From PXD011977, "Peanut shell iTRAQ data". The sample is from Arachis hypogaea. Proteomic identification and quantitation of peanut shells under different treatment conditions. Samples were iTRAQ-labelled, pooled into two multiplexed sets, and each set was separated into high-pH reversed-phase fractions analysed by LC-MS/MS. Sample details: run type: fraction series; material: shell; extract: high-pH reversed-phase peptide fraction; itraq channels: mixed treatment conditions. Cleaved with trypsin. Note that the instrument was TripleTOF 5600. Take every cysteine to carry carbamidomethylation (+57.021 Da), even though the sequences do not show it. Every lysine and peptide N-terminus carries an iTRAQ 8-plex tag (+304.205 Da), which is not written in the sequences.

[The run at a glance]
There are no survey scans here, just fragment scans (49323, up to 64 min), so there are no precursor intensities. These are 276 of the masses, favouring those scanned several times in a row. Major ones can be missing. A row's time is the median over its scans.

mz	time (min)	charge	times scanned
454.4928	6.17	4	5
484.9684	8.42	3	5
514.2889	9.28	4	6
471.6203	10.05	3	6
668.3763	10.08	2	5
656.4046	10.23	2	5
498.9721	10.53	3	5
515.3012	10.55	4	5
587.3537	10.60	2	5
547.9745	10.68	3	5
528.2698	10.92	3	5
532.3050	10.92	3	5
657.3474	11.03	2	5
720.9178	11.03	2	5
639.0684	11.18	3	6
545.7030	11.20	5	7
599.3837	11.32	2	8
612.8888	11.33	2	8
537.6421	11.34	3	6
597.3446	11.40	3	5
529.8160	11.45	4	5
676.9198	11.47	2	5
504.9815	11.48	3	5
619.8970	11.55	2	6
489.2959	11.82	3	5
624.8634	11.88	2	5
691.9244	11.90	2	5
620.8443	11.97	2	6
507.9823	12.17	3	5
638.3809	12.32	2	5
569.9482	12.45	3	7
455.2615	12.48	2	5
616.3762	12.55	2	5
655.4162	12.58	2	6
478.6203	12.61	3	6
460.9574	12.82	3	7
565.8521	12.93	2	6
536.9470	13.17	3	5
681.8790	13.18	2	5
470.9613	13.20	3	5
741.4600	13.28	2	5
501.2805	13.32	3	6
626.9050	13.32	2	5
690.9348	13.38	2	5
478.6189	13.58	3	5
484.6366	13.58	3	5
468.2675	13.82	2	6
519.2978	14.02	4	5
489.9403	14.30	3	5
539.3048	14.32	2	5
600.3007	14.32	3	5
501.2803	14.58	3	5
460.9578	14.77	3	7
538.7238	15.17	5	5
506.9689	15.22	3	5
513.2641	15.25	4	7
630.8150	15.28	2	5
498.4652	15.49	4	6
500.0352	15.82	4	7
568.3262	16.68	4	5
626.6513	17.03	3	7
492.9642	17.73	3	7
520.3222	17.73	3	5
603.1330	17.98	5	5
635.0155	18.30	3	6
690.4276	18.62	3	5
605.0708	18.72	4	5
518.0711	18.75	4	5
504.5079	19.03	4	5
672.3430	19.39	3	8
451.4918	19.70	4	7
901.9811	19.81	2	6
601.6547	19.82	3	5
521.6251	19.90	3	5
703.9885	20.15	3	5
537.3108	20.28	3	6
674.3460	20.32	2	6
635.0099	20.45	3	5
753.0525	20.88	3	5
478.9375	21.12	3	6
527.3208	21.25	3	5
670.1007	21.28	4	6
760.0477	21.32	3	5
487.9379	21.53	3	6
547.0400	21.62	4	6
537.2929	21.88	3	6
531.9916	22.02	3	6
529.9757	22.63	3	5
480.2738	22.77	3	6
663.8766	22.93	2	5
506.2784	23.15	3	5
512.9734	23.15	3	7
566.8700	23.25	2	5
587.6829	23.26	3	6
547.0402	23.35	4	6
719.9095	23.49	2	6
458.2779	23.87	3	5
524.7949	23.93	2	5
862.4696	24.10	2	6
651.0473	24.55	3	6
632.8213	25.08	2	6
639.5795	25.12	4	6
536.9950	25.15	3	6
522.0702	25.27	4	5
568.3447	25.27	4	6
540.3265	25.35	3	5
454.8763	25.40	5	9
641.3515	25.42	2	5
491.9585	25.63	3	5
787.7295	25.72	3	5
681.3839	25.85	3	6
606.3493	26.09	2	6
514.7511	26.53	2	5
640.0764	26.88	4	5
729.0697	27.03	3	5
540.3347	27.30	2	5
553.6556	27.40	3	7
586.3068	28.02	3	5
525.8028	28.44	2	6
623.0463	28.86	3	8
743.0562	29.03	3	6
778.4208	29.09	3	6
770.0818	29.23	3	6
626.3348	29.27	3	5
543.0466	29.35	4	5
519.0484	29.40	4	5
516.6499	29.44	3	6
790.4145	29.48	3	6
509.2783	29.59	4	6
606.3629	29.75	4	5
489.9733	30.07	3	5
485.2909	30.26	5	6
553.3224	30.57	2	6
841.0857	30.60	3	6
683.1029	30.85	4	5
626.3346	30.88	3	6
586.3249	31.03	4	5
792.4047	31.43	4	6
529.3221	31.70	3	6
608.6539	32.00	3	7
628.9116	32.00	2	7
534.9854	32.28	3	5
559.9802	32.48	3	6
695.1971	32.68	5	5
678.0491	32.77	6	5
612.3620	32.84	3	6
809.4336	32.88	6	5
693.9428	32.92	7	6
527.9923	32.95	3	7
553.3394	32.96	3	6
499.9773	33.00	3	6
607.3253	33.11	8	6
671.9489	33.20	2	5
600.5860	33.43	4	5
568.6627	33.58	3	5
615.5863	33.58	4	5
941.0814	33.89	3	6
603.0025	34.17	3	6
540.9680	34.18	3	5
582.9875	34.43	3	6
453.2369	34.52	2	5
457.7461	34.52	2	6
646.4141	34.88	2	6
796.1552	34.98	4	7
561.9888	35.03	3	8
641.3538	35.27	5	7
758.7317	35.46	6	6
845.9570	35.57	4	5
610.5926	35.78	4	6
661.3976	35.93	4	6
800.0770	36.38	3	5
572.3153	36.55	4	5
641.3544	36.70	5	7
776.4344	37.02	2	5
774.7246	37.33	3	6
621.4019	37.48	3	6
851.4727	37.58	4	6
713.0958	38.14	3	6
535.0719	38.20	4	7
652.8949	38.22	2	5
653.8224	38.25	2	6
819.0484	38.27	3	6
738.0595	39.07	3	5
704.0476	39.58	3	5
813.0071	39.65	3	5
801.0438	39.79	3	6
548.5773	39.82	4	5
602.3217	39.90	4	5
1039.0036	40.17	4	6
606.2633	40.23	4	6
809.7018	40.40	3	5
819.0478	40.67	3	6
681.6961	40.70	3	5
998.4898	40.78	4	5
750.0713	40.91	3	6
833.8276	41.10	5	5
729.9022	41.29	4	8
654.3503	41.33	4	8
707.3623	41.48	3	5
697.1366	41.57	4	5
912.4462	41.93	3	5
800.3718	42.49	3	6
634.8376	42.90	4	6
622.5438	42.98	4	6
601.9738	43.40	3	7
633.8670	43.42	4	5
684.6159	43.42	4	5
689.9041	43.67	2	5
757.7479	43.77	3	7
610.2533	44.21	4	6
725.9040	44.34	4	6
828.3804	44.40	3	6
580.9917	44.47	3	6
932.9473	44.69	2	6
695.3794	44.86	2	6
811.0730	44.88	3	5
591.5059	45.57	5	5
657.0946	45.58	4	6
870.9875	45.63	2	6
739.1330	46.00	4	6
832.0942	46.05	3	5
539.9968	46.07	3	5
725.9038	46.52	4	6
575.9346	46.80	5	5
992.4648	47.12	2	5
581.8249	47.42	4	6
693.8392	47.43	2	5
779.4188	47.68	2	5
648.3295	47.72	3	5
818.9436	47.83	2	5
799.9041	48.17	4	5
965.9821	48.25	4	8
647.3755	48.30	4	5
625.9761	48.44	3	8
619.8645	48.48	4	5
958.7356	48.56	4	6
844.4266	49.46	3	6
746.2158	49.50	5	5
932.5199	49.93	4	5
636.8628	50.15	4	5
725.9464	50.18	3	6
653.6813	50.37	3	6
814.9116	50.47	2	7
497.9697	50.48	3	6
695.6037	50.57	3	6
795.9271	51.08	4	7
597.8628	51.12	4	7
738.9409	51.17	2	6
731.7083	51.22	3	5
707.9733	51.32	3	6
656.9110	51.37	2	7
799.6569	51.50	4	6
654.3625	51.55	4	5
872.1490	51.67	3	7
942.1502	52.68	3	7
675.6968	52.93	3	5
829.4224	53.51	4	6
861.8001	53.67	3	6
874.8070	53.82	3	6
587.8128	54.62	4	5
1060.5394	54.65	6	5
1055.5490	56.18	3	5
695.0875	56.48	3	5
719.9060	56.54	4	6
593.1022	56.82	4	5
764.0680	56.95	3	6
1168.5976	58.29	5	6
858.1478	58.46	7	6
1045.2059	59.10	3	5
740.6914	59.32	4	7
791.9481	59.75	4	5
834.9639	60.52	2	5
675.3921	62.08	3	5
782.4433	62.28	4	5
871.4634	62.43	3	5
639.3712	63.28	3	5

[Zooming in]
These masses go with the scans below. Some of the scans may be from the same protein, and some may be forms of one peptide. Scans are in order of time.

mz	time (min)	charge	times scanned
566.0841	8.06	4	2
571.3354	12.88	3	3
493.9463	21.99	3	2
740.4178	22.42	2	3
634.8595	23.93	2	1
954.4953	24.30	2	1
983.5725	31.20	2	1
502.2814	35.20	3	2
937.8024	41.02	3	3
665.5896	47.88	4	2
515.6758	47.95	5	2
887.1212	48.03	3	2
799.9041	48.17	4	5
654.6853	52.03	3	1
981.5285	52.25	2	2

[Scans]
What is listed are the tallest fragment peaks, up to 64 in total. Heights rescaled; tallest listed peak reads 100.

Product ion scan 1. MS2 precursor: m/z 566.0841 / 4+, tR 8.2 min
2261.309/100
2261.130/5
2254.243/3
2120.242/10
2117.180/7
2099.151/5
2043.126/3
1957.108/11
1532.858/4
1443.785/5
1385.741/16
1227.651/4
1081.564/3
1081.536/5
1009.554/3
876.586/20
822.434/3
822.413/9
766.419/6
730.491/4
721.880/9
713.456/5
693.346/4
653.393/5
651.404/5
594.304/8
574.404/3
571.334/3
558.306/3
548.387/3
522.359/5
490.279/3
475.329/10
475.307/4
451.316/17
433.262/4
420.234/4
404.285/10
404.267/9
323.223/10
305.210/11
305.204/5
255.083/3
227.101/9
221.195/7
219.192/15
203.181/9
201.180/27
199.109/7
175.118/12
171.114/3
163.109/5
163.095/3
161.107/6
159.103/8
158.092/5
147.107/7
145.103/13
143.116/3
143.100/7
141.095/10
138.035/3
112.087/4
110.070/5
Top hit: VAVRPEANEDGIVKR
Match probability: 0.90
Assignments: 112.087 immonium R-NH3, 158.092 y1-NH3, 175.118 y1, 305.210 intact tag, 404.285 b1, 571.334 b8^2+, 713.456 b4-NH3, 721.880 b11^2+, 730.491 b4, 766.419 y11^2+, 876.586 y5, 1385.741 b10, 2261.309 precursor

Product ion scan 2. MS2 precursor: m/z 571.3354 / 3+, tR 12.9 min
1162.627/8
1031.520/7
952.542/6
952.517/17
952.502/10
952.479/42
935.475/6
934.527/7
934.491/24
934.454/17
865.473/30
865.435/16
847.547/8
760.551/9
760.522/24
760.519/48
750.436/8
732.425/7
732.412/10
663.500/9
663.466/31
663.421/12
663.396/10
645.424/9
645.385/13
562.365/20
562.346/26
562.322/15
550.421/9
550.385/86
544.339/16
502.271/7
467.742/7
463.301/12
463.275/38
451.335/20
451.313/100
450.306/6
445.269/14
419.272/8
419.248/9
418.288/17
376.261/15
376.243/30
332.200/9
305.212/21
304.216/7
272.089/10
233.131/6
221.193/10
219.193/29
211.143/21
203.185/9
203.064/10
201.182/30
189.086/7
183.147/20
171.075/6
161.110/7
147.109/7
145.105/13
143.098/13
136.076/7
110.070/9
Top hit: ASVTSDSPLVK
Match probability: 0.99
Assignments: 171.075 internal TS-H2O, 183.147 internal PL-CO, 189.086 internal TS, 203.064 internal SD, 211.143 internal PL, 305.212 intact tag, 376.243 b1, 445.269 b2-H2O, 451.313 y1, 463.275 b2, 544.339 b3-H2O, 550.385 y2, 562.346 b3, 645.385 b4-H2O, 663.396 b4, 663.466 y3, 732.425 b5-H2O, 750.436 b5, 760.522 y4, 847.547 y5, 865.473 b6, 934.491 b7-H2O, 952.479 b7, 1031.520 b8-H2O, 1162.627 b9

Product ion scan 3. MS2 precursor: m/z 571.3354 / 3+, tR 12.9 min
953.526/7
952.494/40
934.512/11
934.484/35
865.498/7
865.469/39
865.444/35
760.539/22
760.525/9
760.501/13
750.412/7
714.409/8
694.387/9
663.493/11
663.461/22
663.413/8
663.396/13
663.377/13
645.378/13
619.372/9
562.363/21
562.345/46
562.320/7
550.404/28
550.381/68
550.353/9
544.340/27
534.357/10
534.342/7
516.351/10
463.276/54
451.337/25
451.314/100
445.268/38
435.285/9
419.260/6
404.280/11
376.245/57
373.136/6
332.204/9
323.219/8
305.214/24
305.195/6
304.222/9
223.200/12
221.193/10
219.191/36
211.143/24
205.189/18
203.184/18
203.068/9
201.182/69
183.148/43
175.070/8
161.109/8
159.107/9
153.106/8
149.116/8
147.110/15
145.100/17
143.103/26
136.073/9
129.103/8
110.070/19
The same precursor as scan 2 and at about the same time. The peaks in common include that scan's b3, b4, b6, b7, y1, y2, y3 and y4.
Top hit: ASVTSDSPLVK
Match probability: 0.99
Assignments: 183.148 internal PL-CO, 211.143 internal PL, 376.245 b1, 435.285 a2, 445.268 b2-H2O, 451.314 y1, 463.276 b2, 534.357 a3, 544.340 b3-H2O, 550.381 y2, 562.345 b3, 645.378 b4-H2O, 663.396 b4, 663.461 y3, 750.412 b5, 760.525 y4, 865.469 b6, 934.484 b7-H2O, 952.494 b7

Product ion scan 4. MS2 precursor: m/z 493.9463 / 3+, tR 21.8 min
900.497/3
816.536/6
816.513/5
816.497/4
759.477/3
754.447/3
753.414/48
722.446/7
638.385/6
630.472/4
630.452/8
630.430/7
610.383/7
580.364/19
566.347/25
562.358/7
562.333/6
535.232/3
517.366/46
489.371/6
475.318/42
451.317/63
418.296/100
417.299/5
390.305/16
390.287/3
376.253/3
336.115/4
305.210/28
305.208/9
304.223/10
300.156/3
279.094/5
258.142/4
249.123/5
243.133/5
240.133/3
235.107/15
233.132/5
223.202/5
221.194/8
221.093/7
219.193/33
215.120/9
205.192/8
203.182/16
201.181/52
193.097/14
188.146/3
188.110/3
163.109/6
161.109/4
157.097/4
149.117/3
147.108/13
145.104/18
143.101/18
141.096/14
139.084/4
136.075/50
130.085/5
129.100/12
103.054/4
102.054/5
Top hit: LGYDFEK
Match probability: 0.99
Assignments: 102.054 immonium E, 136.075 immonium Y, 193.097 internal GY-CO, 221.093 internal GY, 390.305 a1, 418.296 b1, 451.317 y1, 475.318 b2, 562.358 y2-H2O, 580.364 y2, 610.383 a3, 638.385 b3, 753.414 b4

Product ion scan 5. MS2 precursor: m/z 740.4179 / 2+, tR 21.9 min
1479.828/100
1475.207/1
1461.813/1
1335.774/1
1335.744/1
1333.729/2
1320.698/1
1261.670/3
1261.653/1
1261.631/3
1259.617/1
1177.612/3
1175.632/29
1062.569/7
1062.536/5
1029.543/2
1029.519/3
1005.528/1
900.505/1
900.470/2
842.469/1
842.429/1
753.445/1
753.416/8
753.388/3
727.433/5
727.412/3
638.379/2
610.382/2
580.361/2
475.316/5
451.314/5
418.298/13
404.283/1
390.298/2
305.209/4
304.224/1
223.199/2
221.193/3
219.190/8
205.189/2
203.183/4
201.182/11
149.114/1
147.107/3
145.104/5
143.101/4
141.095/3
Same neutral mass as scan 4, at another charge and at about the same time. Recurring here: that scan's b1, b2, b3, b4, y1 and y2.
Top hit: LGYDFEK
Match probability: 0.99
Assignments: 390.298 a1, 418.298 b1, 451.314 y1, 475.316 b2, 580.361 y2, 610.382 a3, 638.379 b3, 727.433 y3, 753.416 b4, 842.469 y4, 900.470 b5, 1005.528 y5, 1029.519 b6, 1062.536 y6, 1479.828 precursor

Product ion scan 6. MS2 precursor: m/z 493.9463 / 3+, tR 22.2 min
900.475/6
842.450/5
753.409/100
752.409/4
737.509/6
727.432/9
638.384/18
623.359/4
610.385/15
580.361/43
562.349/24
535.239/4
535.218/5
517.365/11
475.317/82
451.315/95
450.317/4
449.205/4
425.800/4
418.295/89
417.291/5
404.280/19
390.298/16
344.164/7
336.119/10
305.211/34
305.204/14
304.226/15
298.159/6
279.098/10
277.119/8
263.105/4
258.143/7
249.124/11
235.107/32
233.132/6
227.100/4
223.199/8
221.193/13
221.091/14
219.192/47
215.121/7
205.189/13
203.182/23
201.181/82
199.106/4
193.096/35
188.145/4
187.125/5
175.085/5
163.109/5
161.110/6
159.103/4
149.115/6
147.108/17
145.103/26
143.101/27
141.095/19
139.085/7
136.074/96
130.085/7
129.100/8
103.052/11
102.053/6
Same precursor as scan 4 and at about the same time. Recurring here: scan 4's b1, b2, b3, b4, y1 and y2.
Top hit: LGYDFEK
Match probability: 0.99
Assignments: 136.074 immonium Y, 193.096 internal GY-CO, 221.091 internal GY, 235.107 internal DF-CO, 249.124 internal FE-CO, 263.105 internal DF, 277.119 internal FE, 279.098 internal YD, 305.211 intact tag, 336.119 internal GYD, 390.298 a1, 418.295 b1, 451.315 y1, 475.317 b2, 562.349 y2-H2O, 580.361 y2, 610.385 a3, 638.384 b3, 727.432 y3, 753.409 b4, 842.450 y4, 900.475 b5

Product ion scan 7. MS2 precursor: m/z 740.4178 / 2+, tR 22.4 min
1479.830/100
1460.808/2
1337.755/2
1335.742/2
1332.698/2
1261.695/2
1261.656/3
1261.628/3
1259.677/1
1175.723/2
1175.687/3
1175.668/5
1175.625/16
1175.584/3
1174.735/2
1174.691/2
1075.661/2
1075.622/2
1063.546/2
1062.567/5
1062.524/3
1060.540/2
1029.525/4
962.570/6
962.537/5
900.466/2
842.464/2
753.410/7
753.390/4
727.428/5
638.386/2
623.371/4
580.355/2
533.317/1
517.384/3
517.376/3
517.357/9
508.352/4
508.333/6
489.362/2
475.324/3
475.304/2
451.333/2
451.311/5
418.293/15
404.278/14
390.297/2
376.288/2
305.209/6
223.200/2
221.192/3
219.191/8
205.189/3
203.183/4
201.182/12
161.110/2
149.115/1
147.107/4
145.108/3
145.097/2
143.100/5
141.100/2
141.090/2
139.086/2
The same precursor as scan 5 and at about the same time. Recurring here: scan 5's b4, b5, b6, y1, y2, y3, y4 and y6.
Top hit: LGYDFEK
Match probability: 0.90
Assignments: 305.209 intact tag, 390.297 a1, 418.293 b1, 451.311 y1, 475.324 b2, 580.355 y2, 638.386 b3, 727.428 y3, 753.410 b4, 842.464 y4, 900.466 b5, 1029.525 b6, 1062.524 y6, 1479.830 precursor

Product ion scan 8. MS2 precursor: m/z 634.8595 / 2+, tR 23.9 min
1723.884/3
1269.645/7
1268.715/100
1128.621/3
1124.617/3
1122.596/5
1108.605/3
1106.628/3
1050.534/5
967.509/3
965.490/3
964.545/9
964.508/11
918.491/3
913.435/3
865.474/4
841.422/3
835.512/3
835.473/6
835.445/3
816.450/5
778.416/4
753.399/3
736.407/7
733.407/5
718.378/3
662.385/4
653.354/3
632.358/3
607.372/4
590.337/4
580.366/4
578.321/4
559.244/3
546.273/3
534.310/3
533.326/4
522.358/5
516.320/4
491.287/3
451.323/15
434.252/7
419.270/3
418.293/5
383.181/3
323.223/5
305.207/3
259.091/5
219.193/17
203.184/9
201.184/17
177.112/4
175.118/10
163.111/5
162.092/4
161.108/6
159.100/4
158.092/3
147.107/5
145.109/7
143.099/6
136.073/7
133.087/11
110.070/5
Top hit: EVEATFLR
Match probability: 0.90
Assignments: 158.092 y1-NH3, 175.118 y1, 434.252 b1, 533.326 b2, 590.337 y5-NH3, 718.378 y6-H2O, 733.407 b4, 736.407 y6, 816.450 b5-H2O, 835.473 y7, 1268.715 precursor

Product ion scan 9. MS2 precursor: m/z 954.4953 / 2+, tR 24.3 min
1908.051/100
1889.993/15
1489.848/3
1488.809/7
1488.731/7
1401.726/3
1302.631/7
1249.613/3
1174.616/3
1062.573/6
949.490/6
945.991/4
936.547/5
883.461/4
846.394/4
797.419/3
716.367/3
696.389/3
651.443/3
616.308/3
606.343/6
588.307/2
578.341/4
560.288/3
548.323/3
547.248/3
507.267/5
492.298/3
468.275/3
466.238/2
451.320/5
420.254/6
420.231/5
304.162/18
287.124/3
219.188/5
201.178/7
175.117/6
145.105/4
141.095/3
Top hit: DSVQSQLWLQDER
Match probability: 0.99
Assignments: 175.117 y1, 304.162 y2, 420.231 b1, 507.267 b2, 547.248 y4, 578.341 a3, 606.343 b3, 846.394 y6, 945.991 precursor-NH3^2+, 949.490 b6, 1062.573 b7, 1302.631 y10, 1401.726 y11, 1488.731 y12

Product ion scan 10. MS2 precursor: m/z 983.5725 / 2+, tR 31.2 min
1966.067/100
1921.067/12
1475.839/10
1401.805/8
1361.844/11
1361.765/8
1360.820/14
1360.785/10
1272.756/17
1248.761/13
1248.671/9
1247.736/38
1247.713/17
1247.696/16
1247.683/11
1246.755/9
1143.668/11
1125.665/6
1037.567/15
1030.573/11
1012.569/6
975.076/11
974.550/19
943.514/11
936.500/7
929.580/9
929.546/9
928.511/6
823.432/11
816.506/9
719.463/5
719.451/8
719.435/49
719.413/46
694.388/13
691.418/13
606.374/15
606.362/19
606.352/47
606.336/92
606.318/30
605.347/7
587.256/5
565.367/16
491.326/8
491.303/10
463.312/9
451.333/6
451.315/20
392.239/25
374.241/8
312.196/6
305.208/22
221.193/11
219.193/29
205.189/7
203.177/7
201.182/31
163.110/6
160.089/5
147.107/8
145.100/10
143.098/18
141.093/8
Top hit: SVDLPLTLEENK
Match probability: 0.99
Assignments: 305.208 intact tag, 392.239 b1, 451.315 y1, 463.312 a2, 491.303 b2, 565.367 y2, 606.336 b3, 694.388 y3, 719.435 b4, 823.432 y4, 929.546 b6, 974.550 precursor-H2O^2+, 1037.567 y6, 1125.665 b8-H2O, 1143.668 b8, 1247.713 y8, 1272.756 b9, 1360.785 y9, 1401.805 b10, 1475.839 y10

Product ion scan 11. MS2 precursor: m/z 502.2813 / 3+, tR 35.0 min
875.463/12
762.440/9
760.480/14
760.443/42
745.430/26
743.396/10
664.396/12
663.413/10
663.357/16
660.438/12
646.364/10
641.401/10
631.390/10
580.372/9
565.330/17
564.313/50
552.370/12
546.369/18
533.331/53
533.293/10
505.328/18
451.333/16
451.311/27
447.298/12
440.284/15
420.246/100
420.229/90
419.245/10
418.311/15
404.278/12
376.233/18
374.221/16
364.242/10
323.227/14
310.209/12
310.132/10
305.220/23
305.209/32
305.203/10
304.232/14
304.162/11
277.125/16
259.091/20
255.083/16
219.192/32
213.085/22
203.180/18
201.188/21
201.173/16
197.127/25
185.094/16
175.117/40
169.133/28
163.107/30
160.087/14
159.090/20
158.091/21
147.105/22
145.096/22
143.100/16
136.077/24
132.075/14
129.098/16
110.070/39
Top hit: DLPDPVLFER
Match probability: 0.99
Assignments: 158.091 y1-NH3, 175.117 y1, 304.162 y2, 420.246 b1, 505.328 a2, 533.331 b2, 564.313 y4, 646.364 y5-NH3, 743.396 y6-NH3, 760.443 y6, 875.463 y7

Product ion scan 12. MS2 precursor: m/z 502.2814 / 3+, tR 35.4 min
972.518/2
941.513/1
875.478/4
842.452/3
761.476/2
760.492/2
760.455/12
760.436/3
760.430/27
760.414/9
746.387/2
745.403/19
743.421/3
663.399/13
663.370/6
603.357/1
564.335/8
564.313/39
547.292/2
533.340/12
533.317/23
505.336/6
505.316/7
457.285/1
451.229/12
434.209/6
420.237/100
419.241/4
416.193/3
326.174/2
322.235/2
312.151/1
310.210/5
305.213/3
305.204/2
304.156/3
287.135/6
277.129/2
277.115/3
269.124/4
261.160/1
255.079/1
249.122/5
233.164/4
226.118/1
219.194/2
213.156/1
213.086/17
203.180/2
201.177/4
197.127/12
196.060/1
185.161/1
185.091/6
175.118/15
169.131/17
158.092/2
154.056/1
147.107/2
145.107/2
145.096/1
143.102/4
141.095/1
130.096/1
The same precursor as scan 11 and at about the same time. Recurring here: scan 11's b1, y1, y2, y4, y6 and y7.
Top hit: DLPDPVLFER
Match probability: 0.99
Assignments: 158.092 y1-NH3, 169.131 internal PV-CO, 175.118 y1, 185.091 internal PD-CO, 197.127 internal PV, 213.086 internal PD, 226.118 y3^2+, 233.164 internal LF-CO, 249.122 internal FE-CO, 261.160 internal LF, 277.115 internal FE, 287.135 y2-NH3, 304.156 y2, 305.213 intact tag, 310.210 internal PVL, 420.237 b1, 434.209 y3-NH3, 451.229 y3, 505.336 a2, 533.317 b2, 547.292 y4-NH3, 564.313 y4, 663.370 y5, 743.421 y6-NH3, 745.403 b4, 760.436 y6, 842.452 b5, 875.478 y7, 941.513 b6, 972.518 y8

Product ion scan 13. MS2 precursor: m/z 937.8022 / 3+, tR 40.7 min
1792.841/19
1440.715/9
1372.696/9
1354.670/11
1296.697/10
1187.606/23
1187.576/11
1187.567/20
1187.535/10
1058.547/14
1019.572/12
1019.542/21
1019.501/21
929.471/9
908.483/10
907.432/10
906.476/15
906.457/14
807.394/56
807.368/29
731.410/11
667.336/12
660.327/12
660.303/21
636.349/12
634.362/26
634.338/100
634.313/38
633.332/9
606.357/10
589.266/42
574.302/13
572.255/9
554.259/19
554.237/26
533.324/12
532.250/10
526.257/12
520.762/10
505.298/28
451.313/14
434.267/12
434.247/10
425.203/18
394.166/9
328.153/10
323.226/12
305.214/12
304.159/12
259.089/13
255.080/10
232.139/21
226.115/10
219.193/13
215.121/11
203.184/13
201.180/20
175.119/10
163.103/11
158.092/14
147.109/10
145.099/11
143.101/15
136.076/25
Top hit: EAEPPTEELASGNYLVFAGGGGEGR
Match probability: 0.99
Assignments: 136.076 immonium Y, 158.092 y1-NH3, 175.119 y1, 232.139 y2, 305.214 intact tag, 328.153 internal PTE, 425.203 internal EPPT, 434.247 b1, 505.298 b2, 532.250 y6, 589.266 y7, 634.338 b3, 660.303 y8, 807.368 y9, 906.457 y10, 929.471 b6, 1019.542 y11, 1058.547 b7, 1187.576 b8, 1440.715 y15, 1792.841 b14

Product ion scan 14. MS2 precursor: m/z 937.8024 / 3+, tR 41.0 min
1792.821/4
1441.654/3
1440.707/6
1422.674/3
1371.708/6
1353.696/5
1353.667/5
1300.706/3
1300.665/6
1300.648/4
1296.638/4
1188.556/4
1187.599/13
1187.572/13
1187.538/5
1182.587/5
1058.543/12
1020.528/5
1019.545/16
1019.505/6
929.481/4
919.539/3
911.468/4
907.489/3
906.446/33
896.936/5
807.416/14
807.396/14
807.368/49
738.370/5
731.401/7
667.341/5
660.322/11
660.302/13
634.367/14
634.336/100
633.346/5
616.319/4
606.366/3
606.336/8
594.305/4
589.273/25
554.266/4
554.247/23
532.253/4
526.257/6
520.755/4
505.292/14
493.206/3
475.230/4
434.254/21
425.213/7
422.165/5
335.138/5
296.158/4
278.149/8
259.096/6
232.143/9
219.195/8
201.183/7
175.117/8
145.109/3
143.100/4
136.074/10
The same precursor as scan 13 and at about the same time. Recurring here: scan 13's y2, y6, y7, y8, y9, y10, y11 and y15.
Top hit: EAEPPTEELASGNYLVFAGGGGEGR
Match probability: 0.99
Assignments: 136.074 immonium Y, 175.117 y1, 232.143 y2, 259.096 internal EE, 335.138 internal GNY, 422.165 internal SGNY, 434.254 b1, 475.230 y5, 505.292 b2, 532.253 y6, 554.247 internal PPTEE, 589.273 y7, 606.336 a3, 616.319 b3-H2O, 634.336 b3, 660.302 y8, 731.401 b4, 807.368 y9, 906.446 y10, 911.468 b6-H2O, 929.481 b6, 1019.545 y11, 1058.543 b7, 1182.587 y12, 1187.572 b8, 1296.638 y13, 1300.665 b9, 1353.667 y14, 1353.696 b10-H2O, 1371.708 b10, 1422.674 y15-H2O, 1440.707 y15, 1792.821 b14

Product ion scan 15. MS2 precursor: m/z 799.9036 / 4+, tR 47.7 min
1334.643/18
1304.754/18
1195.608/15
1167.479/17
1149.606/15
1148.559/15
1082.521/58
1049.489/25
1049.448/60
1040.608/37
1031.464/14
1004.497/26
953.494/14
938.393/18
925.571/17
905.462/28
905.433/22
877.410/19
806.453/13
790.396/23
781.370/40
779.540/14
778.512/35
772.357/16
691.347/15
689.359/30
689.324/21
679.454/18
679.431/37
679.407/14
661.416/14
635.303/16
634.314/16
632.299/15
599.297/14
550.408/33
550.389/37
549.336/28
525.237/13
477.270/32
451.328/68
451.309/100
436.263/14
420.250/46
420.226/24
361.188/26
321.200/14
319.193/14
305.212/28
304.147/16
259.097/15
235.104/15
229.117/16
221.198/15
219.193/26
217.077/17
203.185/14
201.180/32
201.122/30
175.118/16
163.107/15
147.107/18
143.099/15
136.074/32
Top hit: N[+0.9840]GPDTSGDVDANLSLMYTN[+0.9840]FVEVK
Match probability: 0.70
Also possible: N[+0.9840]GPDTSGDVDANLSLMYTNFVEVK picked at isotope +1 (confidence 0.15)
Assignments, assuming the first: 136.074 immonium Y, 420.250 b1, 451.328 y1, 477.270 b2, 550.389 y2, 661.416 y3-H2O, 679.431 y3, 689.359 b4, 778.512 y4, 790.396 b5, 877.410 b6, 925.571 y5, 1031.464 b8-H2O, 1040.608 y6, 1049.489 b8, 1148.559 b9, 1195.608 y19-NH3^2+, 1334.643 b11

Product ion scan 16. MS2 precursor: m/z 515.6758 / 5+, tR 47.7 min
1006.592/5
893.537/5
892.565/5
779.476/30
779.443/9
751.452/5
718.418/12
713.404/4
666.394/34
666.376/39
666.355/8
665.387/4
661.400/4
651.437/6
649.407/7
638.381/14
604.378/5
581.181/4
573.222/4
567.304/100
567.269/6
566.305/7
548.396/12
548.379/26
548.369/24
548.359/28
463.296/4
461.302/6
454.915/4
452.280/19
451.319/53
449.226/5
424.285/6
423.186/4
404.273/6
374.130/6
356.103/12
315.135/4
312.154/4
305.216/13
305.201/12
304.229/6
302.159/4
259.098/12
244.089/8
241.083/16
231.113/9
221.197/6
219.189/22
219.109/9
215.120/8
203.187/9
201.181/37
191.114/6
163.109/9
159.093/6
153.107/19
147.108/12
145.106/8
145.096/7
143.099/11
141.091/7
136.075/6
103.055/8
Top hit: FDVLLNEEEDAQFATPK
Match probability: 0.90
Assignments: 424.285 a1, 451.319 y1, 452.280 b1, 548.369 y2, 567.304 b2, 638.381 a3, 666.376 b3, 1006.592 b6

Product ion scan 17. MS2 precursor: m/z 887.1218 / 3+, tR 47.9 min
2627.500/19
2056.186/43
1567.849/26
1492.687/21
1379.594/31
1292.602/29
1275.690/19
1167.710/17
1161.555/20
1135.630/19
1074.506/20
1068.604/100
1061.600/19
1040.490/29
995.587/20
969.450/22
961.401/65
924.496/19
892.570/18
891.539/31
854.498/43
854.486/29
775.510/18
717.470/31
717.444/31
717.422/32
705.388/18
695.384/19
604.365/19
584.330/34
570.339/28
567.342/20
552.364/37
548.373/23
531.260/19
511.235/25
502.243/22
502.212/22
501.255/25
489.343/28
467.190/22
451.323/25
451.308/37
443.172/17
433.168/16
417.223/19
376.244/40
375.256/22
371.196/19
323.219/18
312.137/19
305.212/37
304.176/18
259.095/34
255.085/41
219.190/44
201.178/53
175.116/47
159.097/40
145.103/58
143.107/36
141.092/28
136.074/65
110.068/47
Top hit: AILDHVDVLSMSLGGGSSDYYR
Match probability: 0.98
Assignments: 136.074 immonium Y, 175.116 y1, 305.212 intact tag, 376.244 b1, 467.190 internal DHVD, 489.343 b2, 501.255 y3, 584.330 b8^2+, 717.444 b4, 854.498 b5, 961.401 y9, 1068.604 b7, 1074.506 y10, 1379.594 y13, 1492.687 y14, 1567.849 b12-H2O

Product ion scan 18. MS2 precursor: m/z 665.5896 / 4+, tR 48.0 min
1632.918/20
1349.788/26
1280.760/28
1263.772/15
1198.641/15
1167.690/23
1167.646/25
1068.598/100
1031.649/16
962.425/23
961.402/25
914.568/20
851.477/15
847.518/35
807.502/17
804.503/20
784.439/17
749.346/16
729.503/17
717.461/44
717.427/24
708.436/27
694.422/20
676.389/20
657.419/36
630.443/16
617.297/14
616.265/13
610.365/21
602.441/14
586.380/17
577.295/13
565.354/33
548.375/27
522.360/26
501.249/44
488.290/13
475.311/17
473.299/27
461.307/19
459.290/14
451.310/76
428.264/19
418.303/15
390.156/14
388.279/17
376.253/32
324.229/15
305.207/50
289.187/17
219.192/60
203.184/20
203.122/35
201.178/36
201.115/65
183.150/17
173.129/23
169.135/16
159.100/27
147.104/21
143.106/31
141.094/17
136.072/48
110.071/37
Same neutral mass as scan 17, at another charge and at about the same time. Recurring here: that scan's b1, b7, y3 and y9.
Top hit: AILDHVDVLSMSLGGGSSDYYR
Match probability: 0.90
Assignments: 110.071 immonium H, 376.253 b1, 501.249 y3, 616.265 y4, 784.439 b12-H2O^2+, 961.402 y9, 1068.598 b7, 1167.646 b8, 1280.760 b9, 1349.788 b10-H2O

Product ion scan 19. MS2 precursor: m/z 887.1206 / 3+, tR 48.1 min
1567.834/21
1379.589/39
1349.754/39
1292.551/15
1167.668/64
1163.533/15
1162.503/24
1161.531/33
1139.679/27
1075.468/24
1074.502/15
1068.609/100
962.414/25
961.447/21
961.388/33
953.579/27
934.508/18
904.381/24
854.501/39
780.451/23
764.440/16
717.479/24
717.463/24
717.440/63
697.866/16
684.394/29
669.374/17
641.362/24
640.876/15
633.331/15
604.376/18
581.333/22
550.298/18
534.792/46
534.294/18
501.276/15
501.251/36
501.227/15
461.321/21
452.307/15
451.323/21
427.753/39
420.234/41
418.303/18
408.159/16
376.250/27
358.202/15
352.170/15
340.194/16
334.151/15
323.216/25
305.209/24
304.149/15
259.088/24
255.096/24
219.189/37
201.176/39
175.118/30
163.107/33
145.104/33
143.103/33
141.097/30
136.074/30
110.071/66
The same precursor as scan 17 and at about the same time. The peaks in common include that scan's b4, b5, b7, y1, y3, y9, y10 and y13.
Top hit: AILDHVDVLSMSLGGGSSDYYR
Match probability: 0.99
Assignments: 110.071 immonium H, 136.074 immonium Y, 175.118 y1, 376.250 b1, 427.753 b5^2+, 501.251 y3, 640.876 b9^2+, 684.394 b10^2+, 717.440 b4, 854.501 b5, 904.381 y8, 953.579 b6, 961.388 y9, 1068.609 b7, 1074.502 y10, 1139.679 a8, 1161.531 y11, 1167.668 b8, 1292.551 y12, 1349.754 b10-H2O, 1379.589 y13, 1567.834 b12-H2O

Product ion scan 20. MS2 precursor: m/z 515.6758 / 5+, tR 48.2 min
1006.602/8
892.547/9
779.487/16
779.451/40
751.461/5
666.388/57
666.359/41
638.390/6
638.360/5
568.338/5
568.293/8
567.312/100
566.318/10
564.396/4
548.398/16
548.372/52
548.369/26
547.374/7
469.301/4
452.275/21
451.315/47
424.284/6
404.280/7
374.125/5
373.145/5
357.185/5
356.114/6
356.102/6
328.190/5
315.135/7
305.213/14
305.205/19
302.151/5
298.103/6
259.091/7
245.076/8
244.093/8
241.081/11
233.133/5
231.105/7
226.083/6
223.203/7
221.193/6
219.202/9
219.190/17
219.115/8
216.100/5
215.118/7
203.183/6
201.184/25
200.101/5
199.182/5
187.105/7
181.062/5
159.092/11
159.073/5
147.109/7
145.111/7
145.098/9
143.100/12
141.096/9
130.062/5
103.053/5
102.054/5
The same precursor as scan 16 and at about the same time. Shared peaks include scan 16's b1, b2, b3, b6, y1 and y2.
Top hit: FDVLLNEEEDAQFATPK
Match probability: 0.99
Assignments: 102.054 immonium E, 216.100 internal NE-CO, 219.115 internal FA, 226.083 internal NE-H2O, 241.081 internal EE-H2O, 244.093 internal NE, 245.076 internal ED, 259.091 internal EE, 305.213 intact tag, 328.190 internal DVL, 424.284 a1, 451.315 y1, 452.275 b1, 548.372 y2, 567.312 b2, 638.390 a3, 666.388 b3, 779.451 b4, 892.547 b5, 1006.602 b6

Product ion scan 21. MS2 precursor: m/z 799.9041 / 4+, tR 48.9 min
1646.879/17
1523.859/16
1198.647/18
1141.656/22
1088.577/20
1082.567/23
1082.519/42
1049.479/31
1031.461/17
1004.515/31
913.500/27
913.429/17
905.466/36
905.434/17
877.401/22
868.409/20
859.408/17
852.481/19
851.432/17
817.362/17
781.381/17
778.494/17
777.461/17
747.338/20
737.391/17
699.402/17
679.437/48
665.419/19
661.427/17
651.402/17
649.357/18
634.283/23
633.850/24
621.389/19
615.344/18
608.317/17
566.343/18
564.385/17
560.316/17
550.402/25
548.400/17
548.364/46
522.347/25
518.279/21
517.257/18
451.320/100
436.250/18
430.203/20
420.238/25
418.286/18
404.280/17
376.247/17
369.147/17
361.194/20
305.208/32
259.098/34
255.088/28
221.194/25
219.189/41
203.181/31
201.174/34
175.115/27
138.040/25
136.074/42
Top hit: N[+0.9840]GPDTSGDVDANLSLMYTN[+0.9840]FVEVK
Match probability: 0.50
Also possible: N[+0.9840]GPDTSGDVDANLSLMYTNFVEVK picked at isotope +1 (confidence 0.30); N[+0.9840]GPDTSGDVDAN[+0.9840]LSLMYTNFVEVK (confidence 0.05)
Assignments, assuming the first: 136.074 immonium Y, 420.238 b1, 451.320 y1, 661.427 y3-H2O, 679.437 y3, 778.494 y4, 859.408 b6-H2O, 1031.461 b8-H2O, 1049.479 b8, 1141.656 y7

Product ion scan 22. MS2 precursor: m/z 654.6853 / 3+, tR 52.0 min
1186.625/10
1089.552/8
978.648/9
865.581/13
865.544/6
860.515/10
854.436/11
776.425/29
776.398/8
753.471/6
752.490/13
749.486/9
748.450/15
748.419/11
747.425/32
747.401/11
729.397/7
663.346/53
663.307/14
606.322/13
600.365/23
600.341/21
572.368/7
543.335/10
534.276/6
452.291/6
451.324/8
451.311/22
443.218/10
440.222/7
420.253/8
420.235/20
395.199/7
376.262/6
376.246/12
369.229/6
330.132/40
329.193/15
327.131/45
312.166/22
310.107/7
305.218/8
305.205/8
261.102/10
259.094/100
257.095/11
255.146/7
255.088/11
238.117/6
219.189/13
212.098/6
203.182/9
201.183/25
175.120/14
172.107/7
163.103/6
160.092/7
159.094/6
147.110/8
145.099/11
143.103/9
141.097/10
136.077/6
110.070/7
Top hit: DWGIPNDLFGTLPGR
Match probability: 0.99
Assignments: 159.094 immonium W, 175.120 y1, 312.166 y3-NH3, 327.131 internal PND, 329.193 y3, 420.235 b1, 543.335 y5, 600.341 y6, 606.322 b2, 663.346 b3, 729.397 y7-H2O, 747.425 y7, 776.425 b4, 860.515 y8, 1089.552 y10, 1186.625 y11

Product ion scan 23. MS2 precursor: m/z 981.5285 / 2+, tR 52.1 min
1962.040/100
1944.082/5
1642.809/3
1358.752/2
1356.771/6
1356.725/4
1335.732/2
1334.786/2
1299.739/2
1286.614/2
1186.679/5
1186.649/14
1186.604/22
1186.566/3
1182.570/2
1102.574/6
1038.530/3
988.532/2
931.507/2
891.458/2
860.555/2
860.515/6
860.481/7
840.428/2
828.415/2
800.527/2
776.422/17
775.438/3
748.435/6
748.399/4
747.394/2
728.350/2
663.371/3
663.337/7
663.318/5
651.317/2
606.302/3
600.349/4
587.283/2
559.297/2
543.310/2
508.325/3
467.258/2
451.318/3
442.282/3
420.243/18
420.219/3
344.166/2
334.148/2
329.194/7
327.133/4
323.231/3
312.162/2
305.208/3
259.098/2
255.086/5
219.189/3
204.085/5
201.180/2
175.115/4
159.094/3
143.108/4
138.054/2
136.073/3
The same neutral mass as scan 22, at another charge and at about the same time. The peaks in common include that scan's b1, b3, b4, y3, y6, y8 and y11.
Top hit: DWGIPNDLFGTLPGR
Match probability: 0.99
Assignments: 159.094 immonium W, 312.162 y3-NH3, 327.133 internal PND, 329.194 y3, 420.243 b1, 442.282 y4, 587.283 internal PNDLF, 600.349 y6, 663.337 b3, 748.435 a4, 776.422 b4, 860.515 y8, 1186.604 y11, 1356.725 y13, 1962.040 precursor

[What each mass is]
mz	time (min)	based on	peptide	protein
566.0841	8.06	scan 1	VAVRPEANEDGIVKR	Glycosyltransferase (A0A445EHA2)
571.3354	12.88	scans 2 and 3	ASVTSDSPLVK	Subtilisin-like protease SBT1.7 (A0A445ETI5)
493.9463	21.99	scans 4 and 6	LGYDFEK	Tyrosinase copper-binding domain-containing protein (A0A445DRA1)
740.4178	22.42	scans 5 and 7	LGYDFEK	Tyrosinase copper-binding domain-containing protein (A0A445DRA1)
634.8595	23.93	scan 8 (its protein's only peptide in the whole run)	EVEATFLR	Translation initiation factor eIF2B subunit epsilon (A0A445CNQ1) (rests on one peptide)
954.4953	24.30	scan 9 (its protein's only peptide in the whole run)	DSVQSQLWLQDER	BZIP domain-containing protein (A0A444WVI3) (rests on one peptide)
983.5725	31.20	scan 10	SVDLPLTLEENK	Tyrosinase copper-binding domain-containing protein (A0A445DRA1)
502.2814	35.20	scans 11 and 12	DLPDPVLFER	Glycosyltransferase (A0A445EHA2)
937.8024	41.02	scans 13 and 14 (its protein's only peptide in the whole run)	EAEPPTEELASGNYLVFAGGGGEGR	Uncharacterized protein (A0A445DH35) (rests on one peptide)
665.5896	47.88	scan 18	AILDHVDVLSMSLGGGSSDYYR	Subtilisin-like protease SBT1.7 (A0A445ETI5)
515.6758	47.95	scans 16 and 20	FDVLLNEEEDAQFATPK	Tyrosinase copper-binding domain-containing protein (A0A445DRA1)
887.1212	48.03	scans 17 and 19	AILDHVDVLSMSLGGGSSDYYR	Subtilisin-like protease SBT1.7 (A0A445ETI5)
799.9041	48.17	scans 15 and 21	N[+0.9840]GPDTSGDVDANLSLMYTN[+0.9840]FVEVK (uncertain)	Tyrosinase copper-binding domain-containing protein (A0A445DRA1)
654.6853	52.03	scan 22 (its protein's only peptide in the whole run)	DWGIPNDLFGTLPGR	Peroxiredoxin Q, chloroplastic (A0A445A145) (rests on one peptide)
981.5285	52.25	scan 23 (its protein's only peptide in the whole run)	DWGIPNDLFGTLPGR	Peroxiredoxin Q, chloroplastic (A0A445A145) (rests on one peptide)

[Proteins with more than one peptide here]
- Scans 1, 11 and 12: 2 peptides of Glycosyltransferase (Ahy_A02g009525, A0A445EHA2). These scans cover residues 227-236 and 452-466 of its 521 residues.
- Scans 2, 3, 17, 18 and 19: 2 peptides of Subtilisin-like protease SBT1.7 (Ahy_A01g003473, A0A445ETI5). These scans cover residues 269-290 and 690-700 of its 755 residues.
- Scans 4, 5, 6, 7, 10, 15, 16, 20 and 21: 4 peptides of Tyrosinase copper-binding domain-containing protein (Ahy_A03g011634, A0A445DRA1). These scans cover residues 264-287, 402-408, 436-447 and 486-502 of its 571 residues.